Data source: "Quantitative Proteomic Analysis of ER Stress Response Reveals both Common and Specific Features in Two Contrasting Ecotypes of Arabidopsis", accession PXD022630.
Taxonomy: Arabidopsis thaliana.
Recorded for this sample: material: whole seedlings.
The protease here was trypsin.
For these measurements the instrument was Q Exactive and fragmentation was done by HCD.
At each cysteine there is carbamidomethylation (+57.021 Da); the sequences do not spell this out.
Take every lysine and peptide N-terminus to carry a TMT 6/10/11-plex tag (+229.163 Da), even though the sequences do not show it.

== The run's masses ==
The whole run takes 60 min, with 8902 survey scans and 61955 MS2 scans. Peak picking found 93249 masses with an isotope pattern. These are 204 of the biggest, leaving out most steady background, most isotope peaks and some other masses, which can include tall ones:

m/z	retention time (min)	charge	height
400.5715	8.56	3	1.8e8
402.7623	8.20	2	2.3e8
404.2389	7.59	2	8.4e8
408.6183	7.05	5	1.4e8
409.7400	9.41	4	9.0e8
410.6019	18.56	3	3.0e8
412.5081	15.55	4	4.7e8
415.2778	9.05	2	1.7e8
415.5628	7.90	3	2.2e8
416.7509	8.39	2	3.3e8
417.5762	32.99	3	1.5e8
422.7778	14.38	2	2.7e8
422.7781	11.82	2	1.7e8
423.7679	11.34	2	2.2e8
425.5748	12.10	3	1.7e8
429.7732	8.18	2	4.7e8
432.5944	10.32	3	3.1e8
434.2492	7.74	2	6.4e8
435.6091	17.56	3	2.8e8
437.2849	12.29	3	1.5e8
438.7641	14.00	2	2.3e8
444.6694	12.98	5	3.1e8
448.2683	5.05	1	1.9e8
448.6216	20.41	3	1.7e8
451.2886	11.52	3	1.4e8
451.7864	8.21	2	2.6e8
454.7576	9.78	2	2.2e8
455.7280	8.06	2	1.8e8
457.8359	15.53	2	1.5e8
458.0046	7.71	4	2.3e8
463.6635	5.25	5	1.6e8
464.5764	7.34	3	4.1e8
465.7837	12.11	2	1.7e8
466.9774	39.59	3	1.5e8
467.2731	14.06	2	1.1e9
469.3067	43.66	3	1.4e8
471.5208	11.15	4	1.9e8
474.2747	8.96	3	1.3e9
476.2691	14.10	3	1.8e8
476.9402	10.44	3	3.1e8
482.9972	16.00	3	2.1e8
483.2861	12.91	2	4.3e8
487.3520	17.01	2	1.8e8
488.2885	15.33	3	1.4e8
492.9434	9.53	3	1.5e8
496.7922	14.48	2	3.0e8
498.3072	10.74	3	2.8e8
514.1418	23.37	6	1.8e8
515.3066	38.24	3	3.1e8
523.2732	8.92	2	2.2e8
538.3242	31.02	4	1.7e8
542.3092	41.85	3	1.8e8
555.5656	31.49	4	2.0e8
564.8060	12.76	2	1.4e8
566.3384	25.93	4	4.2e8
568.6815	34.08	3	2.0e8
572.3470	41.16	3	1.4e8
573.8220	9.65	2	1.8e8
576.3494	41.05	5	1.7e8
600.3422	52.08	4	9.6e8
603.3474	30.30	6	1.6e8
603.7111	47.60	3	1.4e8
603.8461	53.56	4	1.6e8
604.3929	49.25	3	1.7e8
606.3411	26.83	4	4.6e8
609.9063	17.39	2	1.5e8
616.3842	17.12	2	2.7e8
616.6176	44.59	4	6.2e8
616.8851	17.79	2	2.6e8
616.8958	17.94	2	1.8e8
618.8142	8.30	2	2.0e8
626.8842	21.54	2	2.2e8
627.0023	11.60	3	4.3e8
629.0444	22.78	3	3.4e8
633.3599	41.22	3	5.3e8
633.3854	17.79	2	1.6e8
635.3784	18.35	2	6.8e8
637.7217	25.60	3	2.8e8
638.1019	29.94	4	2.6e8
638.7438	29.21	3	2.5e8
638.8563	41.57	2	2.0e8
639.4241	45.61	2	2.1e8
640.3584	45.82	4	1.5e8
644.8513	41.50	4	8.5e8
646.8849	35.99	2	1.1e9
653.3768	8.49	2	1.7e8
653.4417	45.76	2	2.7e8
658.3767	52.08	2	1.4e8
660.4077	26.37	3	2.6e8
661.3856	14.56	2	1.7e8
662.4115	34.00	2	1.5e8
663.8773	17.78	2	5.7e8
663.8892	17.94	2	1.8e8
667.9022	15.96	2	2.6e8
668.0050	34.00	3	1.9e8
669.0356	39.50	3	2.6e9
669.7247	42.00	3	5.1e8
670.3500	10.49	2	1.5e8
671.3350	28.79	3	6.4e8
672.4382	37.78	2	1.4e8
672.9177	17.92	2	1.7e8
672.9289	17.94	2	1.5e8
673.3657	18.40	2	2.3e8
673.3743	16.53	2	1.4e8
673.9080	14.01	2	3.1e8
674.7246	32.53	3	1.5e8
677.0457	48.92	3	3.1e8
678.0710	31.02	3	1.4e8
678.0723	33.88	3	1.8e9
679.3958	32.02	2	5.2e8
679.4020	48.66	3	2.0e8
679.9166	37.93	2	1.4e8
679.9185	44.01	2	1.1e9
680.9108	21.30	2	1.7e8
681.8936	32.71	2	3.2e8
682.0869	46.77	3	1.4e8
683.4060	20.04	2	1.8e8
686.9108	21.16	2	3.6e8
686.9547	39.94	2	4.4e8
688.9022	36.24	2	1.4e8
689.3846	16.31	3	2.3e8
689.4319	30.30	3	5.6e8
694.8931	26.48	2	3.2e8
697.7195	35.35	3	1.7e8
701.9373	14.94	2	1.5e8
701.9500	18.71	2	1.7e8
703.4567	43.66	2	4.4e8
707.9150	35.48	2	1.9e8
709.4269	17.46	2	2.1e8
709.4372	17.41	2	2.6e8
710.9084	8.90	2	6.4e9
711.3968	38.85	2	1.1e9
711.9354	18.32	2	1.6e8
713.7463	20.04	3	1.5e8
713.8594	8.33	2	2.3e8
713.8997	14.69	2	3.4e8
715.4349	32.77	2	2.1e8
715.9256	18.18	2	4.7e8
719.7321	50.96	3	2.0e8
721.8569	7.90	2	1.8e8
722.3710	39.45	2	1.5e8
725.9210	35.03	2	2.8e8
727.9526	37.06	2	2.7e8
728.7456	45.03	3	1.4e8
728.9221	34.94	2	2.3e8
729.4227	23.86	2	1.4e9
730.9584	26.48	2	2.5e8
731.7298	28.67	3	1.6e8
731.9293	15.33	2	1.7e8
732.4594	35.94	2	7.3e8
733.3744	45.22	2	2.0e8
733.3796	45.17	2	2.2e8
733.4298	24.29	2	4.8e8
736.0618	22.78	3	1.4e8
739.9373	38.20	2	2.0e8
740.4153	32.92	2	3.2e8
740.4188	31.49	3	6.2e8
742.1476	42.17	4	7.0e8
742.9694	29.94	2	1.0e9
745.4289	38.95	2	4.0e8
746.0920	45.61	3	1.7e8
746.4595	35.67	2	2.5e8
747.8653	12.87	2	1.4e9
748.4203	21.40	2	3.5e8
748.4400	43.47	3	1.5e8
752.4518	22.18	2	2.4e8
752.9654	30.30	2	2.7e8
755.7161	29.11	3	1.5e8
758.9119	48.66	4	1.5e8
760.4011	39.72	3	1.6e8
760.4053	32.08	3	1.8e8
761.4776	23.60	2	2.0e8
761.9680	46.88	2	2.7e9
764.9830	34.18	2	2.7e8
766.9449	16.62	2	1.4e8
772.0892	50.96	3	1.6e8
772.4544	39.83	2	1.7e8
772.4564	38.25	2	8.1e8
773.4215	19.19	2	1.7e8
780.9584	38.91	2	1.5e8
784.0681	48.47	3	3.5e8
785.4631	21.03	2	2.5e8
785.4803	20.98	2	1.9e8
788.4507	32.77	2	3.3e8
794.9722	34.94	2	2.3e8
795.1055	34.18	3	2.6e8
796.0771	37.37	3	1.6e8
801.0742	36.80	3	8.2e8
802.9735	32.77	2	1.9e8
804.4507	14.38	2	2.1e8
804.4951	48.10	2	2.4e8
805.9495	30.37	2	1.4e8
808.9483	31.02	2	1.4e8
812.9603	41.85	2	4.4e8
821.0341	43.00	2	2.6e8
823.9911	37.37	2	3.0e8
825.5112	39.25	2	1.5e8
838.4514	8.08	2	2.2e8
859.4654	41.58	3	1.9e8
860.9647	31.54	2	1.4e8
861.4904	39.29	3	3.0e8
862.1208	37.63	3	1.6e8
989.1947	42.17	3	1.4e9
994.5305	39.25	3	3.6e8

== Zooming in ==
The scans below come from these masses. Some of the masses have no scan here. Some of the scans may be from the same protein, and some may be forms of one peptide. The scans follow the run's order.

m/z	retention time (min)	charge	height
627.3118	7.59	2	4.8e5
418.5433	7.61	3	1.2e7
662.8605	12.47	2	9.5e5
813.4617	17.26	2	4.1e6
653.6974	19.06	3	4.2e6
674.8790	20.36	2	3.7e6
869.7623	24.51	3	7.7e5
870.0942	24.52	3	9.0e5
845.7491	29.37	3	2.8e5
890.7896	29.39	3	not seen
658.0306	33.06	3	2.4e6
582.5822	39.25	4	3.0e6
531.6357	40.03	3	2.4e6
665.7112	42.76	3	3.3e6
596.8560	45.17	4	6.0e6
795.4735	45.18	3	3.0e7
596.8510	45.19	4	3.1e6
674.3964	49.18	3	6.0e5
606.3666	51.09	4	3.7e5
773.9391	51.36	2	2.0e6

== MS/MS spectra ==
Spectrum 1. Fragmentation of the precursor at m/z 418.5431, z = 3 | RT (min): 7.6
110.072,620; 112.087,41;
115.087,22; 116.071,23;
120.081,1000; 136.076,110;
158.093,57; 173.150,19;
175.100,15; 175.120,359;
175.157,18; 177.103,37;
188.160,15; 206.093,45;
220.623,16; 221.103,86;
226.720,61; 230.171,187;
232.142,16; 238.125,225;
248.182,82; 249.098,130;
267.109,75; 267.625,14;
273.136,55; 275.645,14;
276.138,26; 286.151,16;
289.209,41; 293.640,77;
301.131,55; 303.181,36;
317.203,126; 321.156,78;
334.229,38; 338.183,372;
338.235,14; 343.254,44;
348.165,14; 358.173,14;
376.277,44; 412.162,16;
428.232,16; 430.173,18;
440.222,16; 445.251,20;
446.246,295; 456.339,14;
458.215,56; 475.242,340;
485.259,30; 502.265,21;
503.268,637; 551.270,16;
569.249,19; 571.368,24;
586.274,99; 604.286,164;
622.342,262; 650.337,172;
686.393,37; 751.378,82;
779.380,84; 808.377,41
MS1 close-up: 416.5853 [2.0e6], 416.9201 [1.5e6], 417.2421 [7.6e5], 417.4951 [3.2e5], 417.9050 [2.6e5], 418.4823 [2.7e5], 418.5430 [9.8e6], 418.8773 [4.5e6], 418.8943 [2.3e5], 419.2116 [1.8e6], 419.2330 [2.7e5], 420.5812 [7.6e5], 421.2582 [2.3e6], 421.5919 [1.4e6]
Matched peaks: y1 175.120, y2 338.183, y3 475.242, y3++ 238.125, y4 604.286, y6 808.377, b1 317.203, b2 446.246, b3 503.268, b4 650.337, b5 779.380, y1-NH3 158.093, y2-NH3 321.156, y3-NH3 458.215, y4-H2O 586.274, y4-H2O++ 293.640, b2-H2O 428.232, b3-H2O 485.259, a1 289.209, a4 622.342, a5 751.378, int EH-H2O 249.098, int EH 267.109, int HY-CO 273.136, int HY 301.131, int EHY-H2O 412.162, int EHY 430.173, immonium H 110.072, immonium R-NH3 112.087, immonium F 120.081, immonium Y 136.076, whole tag 230.171
Suggested sequence: SEGFEHYR
Match confidence: 90%
Other contenders: nothing close

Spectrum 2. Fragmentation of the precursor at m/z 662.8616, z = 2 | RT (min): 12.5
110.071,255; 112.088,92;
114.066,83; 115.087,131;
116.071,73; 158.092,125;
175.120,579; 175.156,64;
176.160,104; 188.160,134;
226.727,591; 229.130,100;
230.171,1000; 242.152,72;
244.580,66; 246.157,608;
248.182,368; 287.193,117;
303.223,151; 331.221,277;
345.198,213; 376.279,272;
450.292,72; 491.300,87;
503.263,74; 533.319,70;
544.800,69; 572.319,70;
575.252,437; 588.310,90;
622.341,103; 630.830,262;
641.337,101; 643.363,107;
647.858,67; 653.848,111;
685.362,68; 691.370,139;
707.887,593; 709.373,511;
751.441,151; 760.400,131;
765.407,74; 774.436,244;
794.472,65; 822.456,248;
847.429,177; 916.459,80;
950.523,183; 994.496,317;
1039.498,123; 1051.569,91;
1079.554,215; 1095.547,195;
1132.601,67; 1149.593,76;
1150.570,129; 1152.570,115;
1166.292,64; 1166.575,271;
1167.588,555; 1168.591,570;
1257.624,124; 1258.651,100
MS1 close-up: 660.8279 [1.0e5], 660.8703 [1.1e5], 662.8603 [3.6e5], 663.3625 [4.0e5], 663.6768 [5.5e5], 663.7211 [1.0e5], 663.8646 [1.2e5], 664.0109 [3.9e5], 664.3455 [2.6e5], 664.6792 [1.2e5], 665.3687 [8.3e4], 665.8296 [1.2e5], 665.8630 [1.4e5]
Matched peaks: y1 175.120, y2 246.157, y4 503.263, y7 760.400, y8 847.429, y9 994.496, b1 331.221, b4 622.341, b5 709.373, b6 822.456, b7 950.523, b8 1079.554, y1-NH3 158.092, y2-NH3 229.130, y6-H2O 685.362, b5-H2O 691.370, b9-H2O 1132.601, a1 303.223, a2 450.292, a6 794.472, a8 1051.569, precursor-H2O++ 653.848, immonium R-NH3 112.088, whole tag 230.171
Suggested sequence: TFSGSLQEAR
Match confidence: 99%
Other contenders: nothing close

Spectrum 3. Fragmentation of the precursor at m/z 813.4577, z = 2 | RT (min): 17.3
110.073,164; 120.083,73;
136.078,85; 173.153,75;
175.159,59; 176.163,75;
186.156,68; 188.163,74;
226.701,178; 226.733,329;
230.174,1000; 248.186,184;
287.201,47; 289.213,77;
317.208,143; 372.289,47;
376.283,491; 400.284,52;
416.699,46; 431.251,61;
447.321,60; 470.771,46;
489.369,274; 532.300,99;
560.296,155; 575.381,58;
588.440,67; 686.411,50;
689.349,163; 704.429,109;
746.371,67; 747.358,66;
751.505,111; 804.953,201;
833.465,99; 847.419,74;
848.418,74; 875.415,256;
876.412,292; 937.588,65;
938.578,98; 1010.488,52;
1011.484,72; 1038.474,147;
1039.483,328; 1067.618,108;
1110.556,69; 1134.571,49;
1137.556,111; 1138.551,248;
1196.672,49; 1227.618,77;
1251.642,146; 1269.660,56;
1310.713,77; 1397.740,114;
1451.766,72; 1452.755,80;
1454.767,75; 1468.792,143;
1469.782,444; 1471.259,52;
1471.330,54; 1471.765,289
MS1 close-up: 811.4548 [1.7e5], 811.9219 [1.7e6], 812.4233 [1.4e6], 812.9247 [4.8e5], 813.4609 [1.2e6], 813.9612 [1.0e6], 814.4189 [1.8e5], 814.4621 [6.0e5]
Matched peaks: y1 376.283, y2 489.369, y3 588.440, y4 751.505, y6 937.588, b1 317.208, b2 431.251, b3 560.296, b4 689.349, b5 746.371, b6 875.415, b7 1038.474, b8 1137.556, a1 289.213, a3 532.300, a6 847.419, a7 1010.488, precursor-NH3++ 804.953, immonium Y 136.078, whole tag 230.174, a6 M+1 848.418
Suggested sequence: SNEEGEYVLK
Match confidence: 99%
Other contenders: nothing close

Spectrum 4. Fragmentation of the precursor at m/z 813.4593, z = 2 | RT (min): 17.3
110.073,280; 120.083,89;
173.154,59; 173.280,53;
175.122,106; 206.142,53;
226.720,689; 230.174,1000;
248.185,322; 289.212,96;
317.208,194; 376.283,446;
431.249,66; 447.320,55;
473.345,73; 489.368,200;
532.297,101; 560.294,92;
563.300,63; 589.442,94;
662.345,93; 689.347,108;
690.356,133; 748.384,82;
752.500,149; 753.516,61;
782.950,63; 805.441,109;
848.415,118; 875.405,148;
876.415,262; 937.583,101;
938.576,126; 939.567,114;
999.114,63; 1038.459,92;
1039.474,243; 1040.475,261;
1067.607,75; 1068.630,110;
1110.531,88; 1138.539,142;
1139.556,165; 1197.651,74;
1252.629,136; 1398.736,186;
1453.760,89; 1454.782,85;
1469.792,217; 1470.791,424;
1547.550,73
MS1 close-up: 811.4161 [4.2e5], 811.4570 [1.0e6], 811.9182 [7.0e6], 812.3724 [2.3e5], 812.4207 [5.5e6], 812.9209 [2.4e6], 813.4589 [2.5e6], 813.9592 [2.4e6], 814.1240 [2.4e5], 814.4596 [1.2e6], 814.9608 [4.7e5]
Same precursor as scan 3 and at about the same time. The peaks in common include that scan's b2, b3, b4, b6, b7, y1, y2 and y6.
Matched peaks: y1 376.283, y2 489.368, y6 937.583, b1 317.208, b2 431.249, b3 560.294, b4 689.347, b6 875.405, b7 1038.459, a1 289.212, a3 532.297, whole tag 230.174
Suggested sequence: SNEEGEYVLK
Match confidence: 99%
Other contenders: nothing close

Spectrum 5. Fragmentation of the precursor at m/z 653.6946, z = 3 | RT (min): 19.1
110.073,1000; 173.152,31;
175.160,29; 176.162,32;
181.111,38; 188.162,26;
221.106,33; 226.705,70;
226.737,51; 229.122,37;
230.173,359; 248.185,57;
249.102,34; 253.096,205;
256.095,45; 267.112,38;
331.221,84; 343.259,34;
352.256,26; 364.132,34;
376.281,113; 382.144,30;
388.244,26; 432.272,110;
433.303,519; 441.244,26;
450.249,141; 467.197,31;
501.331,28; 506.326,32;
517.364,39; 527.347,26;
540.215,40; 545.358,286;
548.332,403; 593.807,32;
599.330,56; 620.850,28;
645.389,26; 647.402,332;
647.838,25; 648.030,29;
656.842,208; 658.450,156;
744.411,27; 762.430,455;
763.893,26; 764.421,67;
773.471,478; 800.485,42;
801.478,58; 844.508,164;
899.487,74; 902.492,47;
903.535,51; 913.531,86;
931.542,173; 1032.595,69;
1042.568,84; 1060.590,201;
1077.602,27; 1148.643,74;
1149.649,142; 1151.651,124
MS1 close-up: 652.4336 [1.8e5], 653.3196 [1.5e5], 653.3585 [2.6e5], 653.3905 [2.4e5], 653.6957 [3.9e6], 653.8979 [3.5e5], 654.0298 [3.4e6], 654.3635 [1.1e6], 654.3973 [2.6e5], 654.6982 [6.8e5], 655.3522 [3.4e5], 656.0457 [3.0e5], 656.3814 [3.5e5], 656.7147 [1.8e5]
Matched peaks: y1 376.281, y2 433.303, y3 548.332, y4 647.402, y5 762.430, y6 899.487, y6++ 450.249, y9++ 593.807, b1 331.221, b2 432.272, b3 545.358, b5 773.471, b6 844.508, b7 931.542, b8 1060.590, b9++ 599.330, b10++ 656.842, b12++ 763.893, y6-H2O++ 441.244, b3-H2O 527.347, b7-H2O 913.531, b8-H2O 1042.568, b10-H2O++ 647.838, a3 517.364, a7 903.535, a8 1032.595, int ID 229.122, int EH-H2O 249.102, int HD 253.096, int EH 267.112, int EHD-H2O 364.132, int EHD 382.144, int HDVD 467.197, immonium H 110.073, whole tag 230.173
Suggested sequence: TTLIDASEHDVDGK
Match confidence: 99%
Other contenders: nothing close

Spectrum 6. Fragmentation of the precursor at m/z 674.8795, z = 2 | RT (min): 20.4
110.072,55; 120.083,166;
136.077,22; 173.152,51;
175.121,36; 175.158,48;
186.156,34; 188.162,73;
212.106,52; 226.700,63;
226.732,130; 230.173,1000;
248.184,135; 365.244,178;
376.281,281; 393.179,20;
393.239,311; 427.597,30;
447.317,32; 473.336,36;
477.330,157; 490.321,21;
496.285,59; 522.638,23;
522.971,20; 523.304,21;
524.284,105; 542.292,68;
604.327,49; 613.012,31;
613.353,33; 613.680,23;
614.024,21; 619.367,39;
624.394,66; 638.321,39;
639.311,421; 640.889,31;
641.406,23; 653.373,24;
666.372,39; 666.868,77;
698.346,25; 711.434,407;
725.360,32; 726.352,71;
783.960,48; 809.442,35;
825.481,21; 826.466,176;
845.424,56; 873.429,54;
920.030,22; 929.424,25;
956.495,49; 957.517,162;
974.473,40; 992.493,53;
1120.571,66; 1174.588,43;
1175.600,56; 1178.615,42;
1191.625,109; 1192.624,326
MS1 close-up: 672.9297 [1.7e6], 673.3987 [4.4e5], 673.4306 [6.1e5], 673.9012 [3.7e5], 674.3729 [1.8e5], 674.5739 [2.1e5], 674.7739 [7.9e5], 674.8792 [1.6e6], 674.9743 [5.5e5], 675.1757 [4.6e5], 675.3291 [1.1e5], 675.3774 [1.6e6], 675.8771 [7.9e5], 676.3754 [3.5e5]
Matched peaks: y1 376.281, y2 477.330, y3 624.394, y4 711.434, y5 825.481, b1 393.239, b2 524.284, b3 638.321, b4 725.360, a1 365.244, a2 496.285, precursor-NH3++ 666.372, immonium F 120.083, immonium Y 136.077, whole tag 230.173
Suggested sequence: YMNSFTK
Match confidence: 99%
Other contenders: nothing close

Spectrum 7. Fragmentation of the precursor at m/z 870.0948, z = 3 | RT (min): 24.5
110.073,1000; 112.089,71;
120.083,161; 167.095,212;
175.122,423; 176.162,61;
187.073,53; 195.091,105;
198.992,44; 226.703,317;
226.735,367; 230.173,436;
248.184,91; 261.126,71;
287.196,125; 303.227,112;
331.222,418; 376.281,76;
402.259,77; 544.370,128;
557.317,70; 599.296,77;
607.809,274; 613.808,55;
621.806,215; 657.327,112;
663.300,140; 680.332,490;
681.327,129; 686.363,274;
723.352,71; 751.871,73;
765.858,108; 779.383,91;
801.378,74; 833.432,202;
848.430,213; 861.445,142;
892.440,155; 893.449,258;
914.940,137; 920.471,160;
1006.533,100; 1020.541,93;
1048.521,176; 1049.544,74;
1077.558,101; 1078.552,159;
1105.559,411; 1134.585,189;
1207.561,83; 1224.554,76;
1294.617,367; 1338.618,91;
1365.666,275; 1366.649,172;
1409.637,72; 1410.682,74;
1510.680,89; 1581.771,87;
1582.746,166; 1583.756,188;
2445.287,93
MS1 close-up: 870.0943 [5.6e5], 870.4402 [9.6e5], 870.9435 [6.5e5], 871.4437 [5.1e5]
Matched peaks: y1 175.122, y5 680.332, y6 779.383, y7 893.449, y8 1006.533, y9 1077.558, y10 1134.585, y11 1294.617, y12 1365.666, y13++ 751.871, b1 331.222, b3 557.317, b4 686.363, b5 833.432, b6 920.471, b7 1048.521, b8 1105.559, b9++ 621.806, b10++ 657.327, b12++ 765.858, b13++ 801.378, b15++ 914.940, y5-NH3 663.300, b13-H2O 1583.756, a1 303.227, a7 1020.541, int GH-CO 167.095, int GH 195.091, int PY 261.126, immonium H 110.073, immonium R-NH3 112.089, immonium F 120.083, whole tag 230.173, y5 M+1 681.327, y9 M+1 1078.552, y12 M+1 1366.649
Suggested sequence: TPEEFSQGHACGAINVPYMNR isolated at M+1
Match confidence: 99%
Other contenders: nothing close

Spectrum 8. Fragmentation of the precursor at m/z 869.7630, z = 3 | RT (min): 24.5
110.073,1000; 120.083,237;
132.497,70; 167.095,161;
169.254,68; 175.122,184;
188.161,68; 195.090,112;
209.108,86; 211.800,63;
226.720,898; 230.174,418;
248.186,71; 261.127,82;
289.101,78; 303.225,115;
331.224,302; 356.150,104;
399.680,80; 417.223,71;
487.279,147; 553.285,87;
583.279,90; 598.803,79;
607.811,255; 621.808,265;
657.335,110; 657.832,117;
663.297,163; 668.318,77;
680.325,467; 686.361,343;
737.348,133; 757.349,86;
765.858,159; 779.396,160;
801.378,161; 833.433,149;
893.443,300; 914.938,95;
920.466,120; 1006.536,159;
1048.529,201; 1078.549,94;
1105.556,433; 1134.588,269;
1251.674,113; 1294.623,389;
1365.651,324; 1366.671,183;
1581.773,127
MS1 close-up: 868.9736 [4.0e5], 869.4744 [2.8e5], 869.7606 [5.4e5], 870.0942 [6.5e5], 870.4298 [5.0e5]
Matched peaks: y1 175.122, y4 583.279, y5 680.325, y6 779.396, y7 893.443, y8 1006.536, y10 1134.588, y11 1294.623, y12 1365.651, b1 331.224, b4 686.361, b5 833.433, b6 920.466, b7 1048.529, b8 1105.556, b9++ 621.808, b10++ 657.335, b11++ 737.348, b12++ 765.858, b13++ 801.378, b15++ 914.938, y5-NH3 663.297, b12-NH3++ 757.349, a1 303.225, int GH-CO 167.095, int GH 195.090, int HA 209.108, int PY 261.127, int ACG 289.101, int PEE 356.150, immonium H 110.073, immonium F 120.083, whole tag 230.174, b10++ M+1 657.832, y12 M+1 1366.671
Suggested sequence: TPEEFSQGHACGAINVPYMNR
Match confidence: 99%
Other contenders: nothing close

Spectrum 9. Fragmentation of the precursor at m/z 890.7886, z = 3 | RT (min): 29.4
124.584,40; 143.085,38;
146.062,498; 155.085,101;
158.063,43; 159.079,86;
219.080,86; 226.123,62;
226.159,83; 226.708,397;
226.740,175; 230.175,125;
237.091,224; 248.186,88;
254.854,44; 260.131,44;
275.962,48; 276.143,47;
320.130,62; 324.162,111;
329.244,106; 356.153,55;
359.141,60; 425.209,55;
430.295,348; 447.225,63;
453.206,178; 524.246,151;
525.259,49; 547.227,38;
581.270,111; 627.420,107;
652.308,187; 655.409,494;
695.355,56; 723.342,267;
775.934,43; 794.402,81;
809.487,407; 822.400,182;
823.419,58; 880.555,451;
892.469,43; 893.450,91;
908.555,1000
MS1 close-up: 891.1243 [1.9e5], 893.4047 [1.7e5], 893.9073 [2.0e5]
Matched peaks: none
Suggested sequence: no peptide assigned

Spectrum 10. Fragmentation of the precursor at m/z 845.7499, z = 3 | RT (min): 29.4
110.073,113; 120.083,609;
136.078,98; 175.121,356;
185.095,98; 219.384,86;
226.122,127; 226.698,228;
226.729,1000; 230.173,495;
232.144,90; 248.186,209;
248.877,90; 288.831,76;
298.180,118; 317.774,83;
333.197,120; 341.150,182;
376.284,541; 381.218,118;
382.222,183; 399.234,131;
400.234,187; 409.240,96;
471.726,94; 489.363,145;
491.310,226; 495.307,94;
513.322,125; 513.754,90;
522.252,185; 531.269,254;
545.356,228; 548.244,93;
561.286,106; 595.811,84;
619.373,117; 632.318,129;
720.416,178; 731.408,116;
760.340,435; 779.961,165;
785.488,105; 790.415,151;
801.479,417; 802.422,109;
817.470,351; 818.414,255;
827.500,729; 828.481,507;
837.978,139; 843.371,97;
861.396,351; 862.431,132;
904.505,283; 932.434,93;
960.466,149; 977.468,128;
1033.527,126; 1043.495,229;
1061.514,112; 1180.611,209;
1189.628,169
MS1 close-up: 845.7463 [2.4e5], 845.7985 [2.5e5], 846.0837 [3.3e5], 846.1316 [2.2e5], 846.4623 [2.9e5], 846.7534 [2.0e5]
Matched peaks: y1 376.284, y2 491.310, y3 619.373, y4 720.416, y5 817.470, y5++ 409.240, y6 904.505, y7 1033.527, y8 1180.611, b3 531.269, b6 760.340, b7 861.396, b8 960.466, b9 1061.514, y5-H2O++ 400.234, b7-H2O 843.371, b9-H2O 1043.495, immonium F 120.083, whole tag 230.173
Suggested sequence: ADDGGDTVTFM(ox)FESPTQDK
Match confidence: 99%
Other contenders: nothing close

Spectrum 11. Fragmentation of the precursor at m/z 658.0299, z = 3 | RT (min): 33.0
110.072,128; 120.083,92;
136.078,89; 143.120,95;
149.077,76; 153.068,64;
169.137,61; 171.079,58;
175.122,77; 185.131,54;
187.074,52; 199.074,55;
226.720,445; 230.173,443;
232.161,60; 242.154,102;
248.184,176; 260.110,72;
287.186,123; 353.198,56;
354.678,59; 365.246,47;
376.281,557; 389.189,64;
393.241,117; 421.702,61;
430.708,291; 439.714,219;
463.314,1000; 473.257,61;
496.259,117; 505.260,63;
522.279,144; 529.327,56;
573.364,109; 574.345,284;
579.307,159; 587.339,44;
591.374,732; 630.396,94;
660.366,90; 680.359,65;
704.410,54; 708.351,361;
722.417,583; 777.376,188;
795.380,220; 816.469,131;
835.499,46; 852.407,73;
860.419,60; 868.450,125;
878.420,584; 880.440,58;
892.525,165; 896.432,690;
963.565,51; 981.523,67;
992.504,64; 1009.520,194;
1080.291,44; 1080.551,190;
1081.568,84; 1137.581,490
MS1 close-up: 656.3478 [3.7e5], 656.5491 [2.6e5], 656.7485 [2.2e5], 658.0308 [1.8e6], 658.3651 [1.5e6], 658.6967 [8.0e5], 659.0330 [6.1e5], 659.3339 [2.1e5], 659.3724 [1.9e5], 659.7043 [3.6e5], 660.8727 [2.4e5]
Matched peaks: y1 376.281, y2 463.314, y2++ 232.161, y3 591.374, y4 722.417, y5 835.499, y6 892.525, y7 963.565, b1 393.241, b2 522.279, b3 579.307, b4 708.351, b5 795.380, b6 896.432, b7 1009.520, b8 1080.551, b9 1137.581, y3-H2O 573.364, y3-NH3 574.345, y3-H2O++ 287.186, y4-H2O 704.410, y4-NH3++ 353.198, b5-H2O 777.376, b6-H2O 878.420, a1 365.246, a4 680.359, a6 868.450, a7 981.523, int LA 185.131, int EG 187.074, int LAG 242.154, int MQ 260.110, immonium Y 136.078, whole tag 230.173, b8 M+1 1081.568
Suggested sequence: YEGESTLAGLMQSK
Match confidence: 99%
Other contenders: nothing close

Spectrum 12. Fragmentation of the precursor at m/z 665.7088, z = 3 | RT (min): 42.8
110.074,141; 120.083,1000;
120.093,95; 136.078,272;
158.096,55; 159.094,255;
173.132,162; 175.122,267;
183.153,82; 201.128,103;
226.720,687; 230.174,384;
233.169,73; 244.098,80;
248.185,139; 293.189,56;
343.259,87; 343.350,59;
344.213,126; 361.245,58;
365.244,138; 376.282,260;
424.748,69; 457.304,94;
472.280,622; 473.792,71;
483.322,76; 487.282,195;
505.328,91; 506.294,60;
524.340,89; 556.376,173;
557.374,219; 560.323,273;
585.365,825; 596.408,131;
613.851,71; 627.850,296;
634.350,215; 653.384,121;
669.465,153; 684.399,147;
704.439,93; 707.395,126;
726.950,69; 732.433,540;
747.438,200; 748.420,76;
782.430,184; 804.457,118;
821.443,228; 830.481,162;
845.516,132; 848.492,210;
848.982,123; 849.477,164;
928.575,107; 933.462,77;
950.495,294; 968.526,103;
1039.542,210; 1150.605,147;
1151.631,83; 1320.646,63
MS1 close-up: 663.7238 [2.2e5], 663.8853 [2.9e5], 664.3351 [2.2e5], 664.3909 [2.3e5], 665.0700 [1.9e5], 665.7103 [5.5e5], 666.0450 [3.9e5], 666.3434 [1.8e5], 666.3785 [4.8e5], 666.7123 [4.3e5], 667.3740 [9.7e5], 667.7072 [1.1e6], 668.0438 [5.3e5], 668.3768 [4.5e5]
Matched peaks: y1 175.122, y5 560.323, y6 707.395, y7 821.443, y10 1150.605, b2 472.280, b3 585.365, b4 732.433, b5 845.516, y1-NH3 158.096, y8-NH3 933.462, a3 557.374, a4 704.439, int TV-CO 173.132, int TV 201.128, int EN 244.098, immonium F 120.083, whole tag 230.174
Suggested sequence: NQIFITVENFGLNTR
Match confidence: 99%
Other contenders: nothing close

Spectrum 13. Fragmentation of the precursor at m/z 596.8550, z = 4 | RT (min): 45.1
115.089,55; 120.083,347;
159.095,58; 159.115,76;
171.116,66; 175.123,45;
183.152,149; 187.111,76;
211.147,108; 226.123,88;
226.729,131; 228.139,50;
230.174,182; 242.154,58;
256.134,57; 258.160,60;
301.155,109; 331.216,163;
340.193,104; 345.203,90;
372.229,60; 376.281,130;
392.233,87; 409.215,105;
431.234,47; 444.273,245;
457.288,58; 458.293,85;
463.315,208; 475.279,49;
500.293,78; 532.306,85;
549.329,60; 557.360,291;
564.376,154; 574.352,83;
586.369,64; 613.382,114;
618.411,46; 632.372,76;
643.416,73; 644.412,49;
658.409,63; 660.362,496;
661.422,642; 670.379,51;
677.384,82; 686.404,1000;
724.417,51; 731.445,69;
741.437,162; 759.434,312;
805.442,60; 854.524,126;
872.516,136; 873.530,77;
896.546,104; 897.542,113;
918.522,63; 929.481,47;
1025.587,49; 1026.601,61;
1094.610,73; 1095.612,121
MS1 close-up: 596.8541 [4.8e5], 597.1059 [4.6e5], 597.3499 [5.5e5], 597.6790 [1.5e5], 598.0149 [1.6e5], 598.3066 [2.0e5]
Matched peaks: y1 376.281, y2 463.315, y4 661.422, y4++ 331.216, b1 345.203, b2 444.273, b3 557.360, b4 686.404, b6 896.546, b7 1025.587, y4-H2O 643.416, b8-H2O 1094.610, a4 658.409, int SV-CO 159.115, int PL-CO 183.152, int SV 187.111, int PL 211.147, int NL 228.139, int SVN 301.155, int IEP 340.193, whole tag 230.174, y4-H2O M+1 644.412, b6 M+1 897.542, b7 M+1 1026.601
Suggested sequence: DVIEPLESVSVNLVPTSK
Match confidence: 99%
Other contenders: nothing close

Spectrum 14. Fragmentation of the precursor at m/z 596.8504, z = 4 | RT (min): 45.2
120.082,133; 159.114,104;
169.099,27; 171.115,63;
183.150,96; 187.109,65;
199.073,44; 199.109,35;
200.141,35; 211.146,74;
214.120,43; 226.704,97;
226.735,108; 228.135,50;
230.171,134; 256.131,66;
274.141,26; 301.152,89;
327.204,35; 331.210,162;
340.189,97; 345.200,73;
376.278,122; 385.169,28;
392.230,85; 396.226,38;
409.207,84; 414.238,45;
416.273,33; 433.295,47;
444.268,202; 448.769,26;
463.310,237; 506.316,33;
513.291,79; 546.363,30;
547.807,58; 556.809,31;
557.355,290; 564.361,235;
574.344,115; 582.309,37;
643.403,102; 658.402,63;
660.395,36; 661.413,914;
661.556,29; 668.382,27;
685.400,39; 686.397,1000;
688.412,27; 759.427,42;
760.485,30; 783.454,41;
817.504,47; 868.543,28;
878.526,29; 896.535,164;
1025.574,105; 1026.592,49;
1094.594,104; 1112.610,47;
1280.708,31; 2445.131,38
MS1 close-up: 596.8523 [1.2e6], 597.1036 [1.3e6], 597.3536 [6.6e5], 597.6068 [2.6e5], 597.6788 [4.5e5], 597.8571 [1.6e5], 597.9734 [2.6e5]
The same precursor as scan 13 and at about the same time. Shared peaks include scan 13's b3, b4, b6, b7, y1, y2, y4 and y4++.
Matched peaks: y1 376.278, y2 463.310, y3 564.361, y4 661.413, y4++ 331.210, y5 760.485, b1 345.200, b2 444.268, b3 557.355, b4 686.397, b5 783.454, b6 896.535, b7 1025.574, b8 1112.610, y4-H2O 643.403, b4-H2O 668.382, b6-H2O 878.526, b8-H2O 1094.594, b10-H2O 1280.708, a2 416.273, a4 658.402, a6 868.543, int SV-CO 159.114, int SV-H2O 169.099, int PT-CO 171.115, int PL-CO 183.150, int SV 187.109, int PT 199.109, int NL-CO 200.141, int PL 211.146, int VN 214.120, int NL 228.135, int SVS-H2O 256.131, int SVS 274.141, int SVN 301.152, int VNL 327.204, int IEP 340.189, int SVNL 414.238, whole tag 230.171, b7 M+1 1026.592
Suggested sequence: DVIEPLESVSVNLVPTSK
Match confidence: 99%
Other contenders: nothing close

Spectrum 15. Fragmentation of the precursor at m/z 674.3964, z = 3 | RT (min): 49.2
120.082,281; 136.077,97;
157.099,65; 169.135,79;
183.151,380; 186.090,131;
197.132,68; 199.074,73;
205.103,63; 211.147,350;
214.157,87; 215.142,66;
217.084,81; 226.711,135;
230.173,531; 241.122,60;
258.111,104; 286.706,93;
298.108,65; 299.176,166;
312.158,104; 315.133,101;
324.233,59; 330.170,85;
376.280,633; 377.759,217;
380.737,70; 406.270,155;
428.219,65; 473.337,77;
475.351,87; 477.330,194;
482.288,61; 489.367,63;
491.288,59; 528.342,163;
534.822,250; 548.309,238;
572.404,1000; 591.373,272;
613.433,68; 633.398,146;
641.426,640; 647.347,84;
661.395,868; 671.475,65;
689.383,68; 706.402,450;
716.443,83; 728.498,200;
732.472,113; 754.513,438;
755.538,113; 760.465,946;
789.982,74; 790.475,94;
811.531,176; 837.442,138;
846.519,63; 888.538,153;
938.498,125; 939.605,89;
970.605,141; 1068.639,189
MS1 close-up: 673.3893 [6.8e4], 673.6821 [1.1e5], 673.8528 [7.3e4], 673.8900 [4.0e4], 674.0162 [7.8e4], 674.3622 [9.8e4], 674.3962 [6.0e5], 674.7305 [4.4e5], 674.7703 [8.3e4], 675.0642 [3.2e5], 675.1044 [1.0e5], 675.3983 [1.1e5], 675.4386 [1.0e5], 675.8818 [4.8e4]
Matched peaks: y1 376.280, y2 477.330, y3 591.373, y4 706.402, y5 837.442, y6 938.498, b2 491.288, b3 548.309, b4 661.395, b5 760.465, b7 970.605, a4 633.398, a5 732.472, int PLL 324.233, immonium F 120.082, whole tag 230.173
Suggested sequence: NFGLVPLLTMN(deam)NTK
Match confidence: 95%
Other contenders: nothing close

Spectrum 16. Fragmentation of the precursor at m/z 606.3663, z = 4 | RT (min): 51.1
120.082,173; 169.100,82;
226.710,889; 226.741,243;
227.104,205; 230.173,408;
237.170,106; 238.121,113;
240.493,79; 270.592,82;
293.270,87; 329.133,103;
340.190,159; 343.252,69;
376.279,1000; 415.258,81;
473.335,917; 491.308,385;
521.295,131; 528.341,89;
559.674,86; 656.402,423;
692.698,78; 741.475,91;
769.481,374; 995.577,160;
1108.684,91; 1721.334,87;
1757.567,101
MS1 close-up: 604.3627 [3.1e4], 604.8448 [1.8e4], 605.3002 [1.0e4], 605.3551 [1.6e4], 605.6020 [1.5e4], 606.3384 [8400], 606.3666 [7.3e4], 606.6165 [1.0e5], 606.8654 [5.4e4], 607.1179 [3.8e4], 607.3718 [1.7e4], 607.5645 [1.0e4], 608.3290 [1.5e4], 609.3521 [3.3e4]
Matched peaks: y1 376.279, y2 473.335, y2++ 237.170, b2 415.258, b3 528.341, b5 656.402, b6 769.481, b8 995.577, b9 1108.684, int PA 169.100, int PE 227.104, int PAC 329.133, int LPE 340.190, whole tag 230.173
Suggested sequence: NALAGLPEILVSTPACIPK
Match confidence: 90%
Other contenders: nothing close

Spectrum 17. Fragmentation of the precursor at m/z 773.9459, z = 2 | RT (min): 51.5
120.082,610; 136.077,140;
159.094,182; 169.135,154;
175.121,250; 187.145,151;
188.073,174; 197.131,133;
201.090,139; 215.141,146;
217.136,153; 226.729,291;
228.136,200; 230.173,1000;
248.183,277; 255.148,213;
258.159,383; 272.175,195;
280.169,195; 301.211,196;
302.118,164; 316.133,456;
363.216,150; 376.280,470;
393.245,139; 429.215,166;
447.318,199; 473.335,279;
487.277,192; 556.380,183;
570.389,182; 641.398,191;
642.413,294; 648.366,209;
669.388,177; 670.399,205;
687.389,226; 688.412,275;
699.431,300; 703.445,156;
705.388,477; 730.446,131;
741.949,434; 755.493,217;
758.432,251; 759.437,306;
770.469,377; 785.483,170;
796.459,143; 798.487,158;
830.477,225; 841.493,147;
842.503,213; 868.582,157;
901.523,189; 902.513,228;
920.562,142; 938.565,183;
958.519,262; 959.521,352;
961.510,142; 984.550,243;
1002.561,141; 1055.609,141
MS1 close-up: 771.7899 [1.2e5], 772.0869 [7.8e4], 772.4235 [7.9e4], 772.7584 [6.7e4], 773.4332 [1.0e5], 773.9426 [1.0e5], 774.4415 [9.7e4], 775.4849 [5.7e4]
Matched peaks: y1 175.121, b1 301.211, b4 642.413, b5 755.493, b6 868.582, y2-CH4SO 258.159, y7-CH4SO 841.493, precursor-CH4SO++ 741.949, whole tag 230.173
Suggested sequence: ALLDLLLEDM(ox)R
Match confidence: 80%
Other contenders: something else (20%)

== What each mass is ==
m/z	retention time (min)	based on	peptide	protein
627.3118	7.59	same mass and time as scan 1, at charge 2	SEGFEHYR	PCNA (or a close relative)
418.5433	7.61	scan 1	SEGFEHYR	PCNA (or a close relative)
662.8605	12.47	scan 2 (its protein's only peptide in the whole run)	TFSGSLQEAR	At5g26760 (rests on one peptide)
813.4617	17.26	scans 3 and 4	SNEEGEYVLK	STN7
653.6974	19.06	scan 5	TTLIDASEHDVDGK	PPL1
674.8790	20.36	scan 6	YMNSFTK	PCNA (or a close relative)
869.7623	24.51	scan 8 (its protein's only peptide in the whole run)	TPEEFSQGHACGAINVPYMNR	STR16 (rests on one peptide)
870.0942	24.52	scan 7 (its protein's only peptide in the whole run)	TPEEFSQGHACGAINVPYMNR isolated at M+1	STR16 (rests on one peptide)
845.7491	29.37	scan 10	ADDGGDTVTFM(ox)FESPTQDK	PCNA
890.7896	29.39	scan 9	unassigned	-
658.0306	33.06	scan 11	YEGESTLAGLMQSK	STN7
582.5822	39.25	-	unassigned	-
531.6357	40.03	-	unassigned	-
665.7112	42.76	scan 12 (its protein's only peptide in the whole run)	NQIFITVENFGLNTR	ndhF (rests on one peptide)
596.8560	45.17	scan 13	DVIEPLESVSVNLVPTSK	PPL1
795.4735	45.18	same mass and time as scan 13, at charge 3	DVIEPLESVSVNLVPTSK	PPL1
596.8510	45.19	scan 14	DVIEPLESVSVNLVPTSK	PPL1
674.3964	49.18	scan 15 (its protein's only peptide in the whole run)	NFGLVPLLTMN(deam)NTK	ndhF (rests on one peptide)
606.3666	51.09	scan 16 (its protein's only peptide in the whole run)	NALAGLPEILVSTPACIPK	RH16 (rests on one peptide)
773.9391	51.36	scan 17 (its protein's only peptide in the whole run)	ALLDLLLEDM(ox)R (uncertain)	DAAT, if the peptide is right (rests on one peptide)

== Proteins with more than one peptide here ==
- Scans 1, 6 and 10: 3 peptides of Proliferating cellular nuclear antigen 1 (PCNA, Q9M7Q7). These scans cover residues 54-61, 92-110 and 211-217 of its 263 residues. 2 of the peptides could also come from a close relative.
- Scans 3, 4 and 11: 2 peptides of Serine/threonine-protein kinase STN7, chloroplastic (STN7, Q9S713). These scans cover residues 158-167 and 215-228 of its 562 residues.
- Scans 5, 13 and 14: 2 peptides of PsbP-like protein 1, chloroplastic (PPL1, P82538). These scans cover residues 113-130 and 158-171 of its 230 residues.
- Scans 12 and 15: 2 peptides of NAD(P)H-quinone oxidoreductase subunit 5, chloroplastic (ndhF, P56752). These scans cover residues 490-503 and 521-535 of its 746 residues.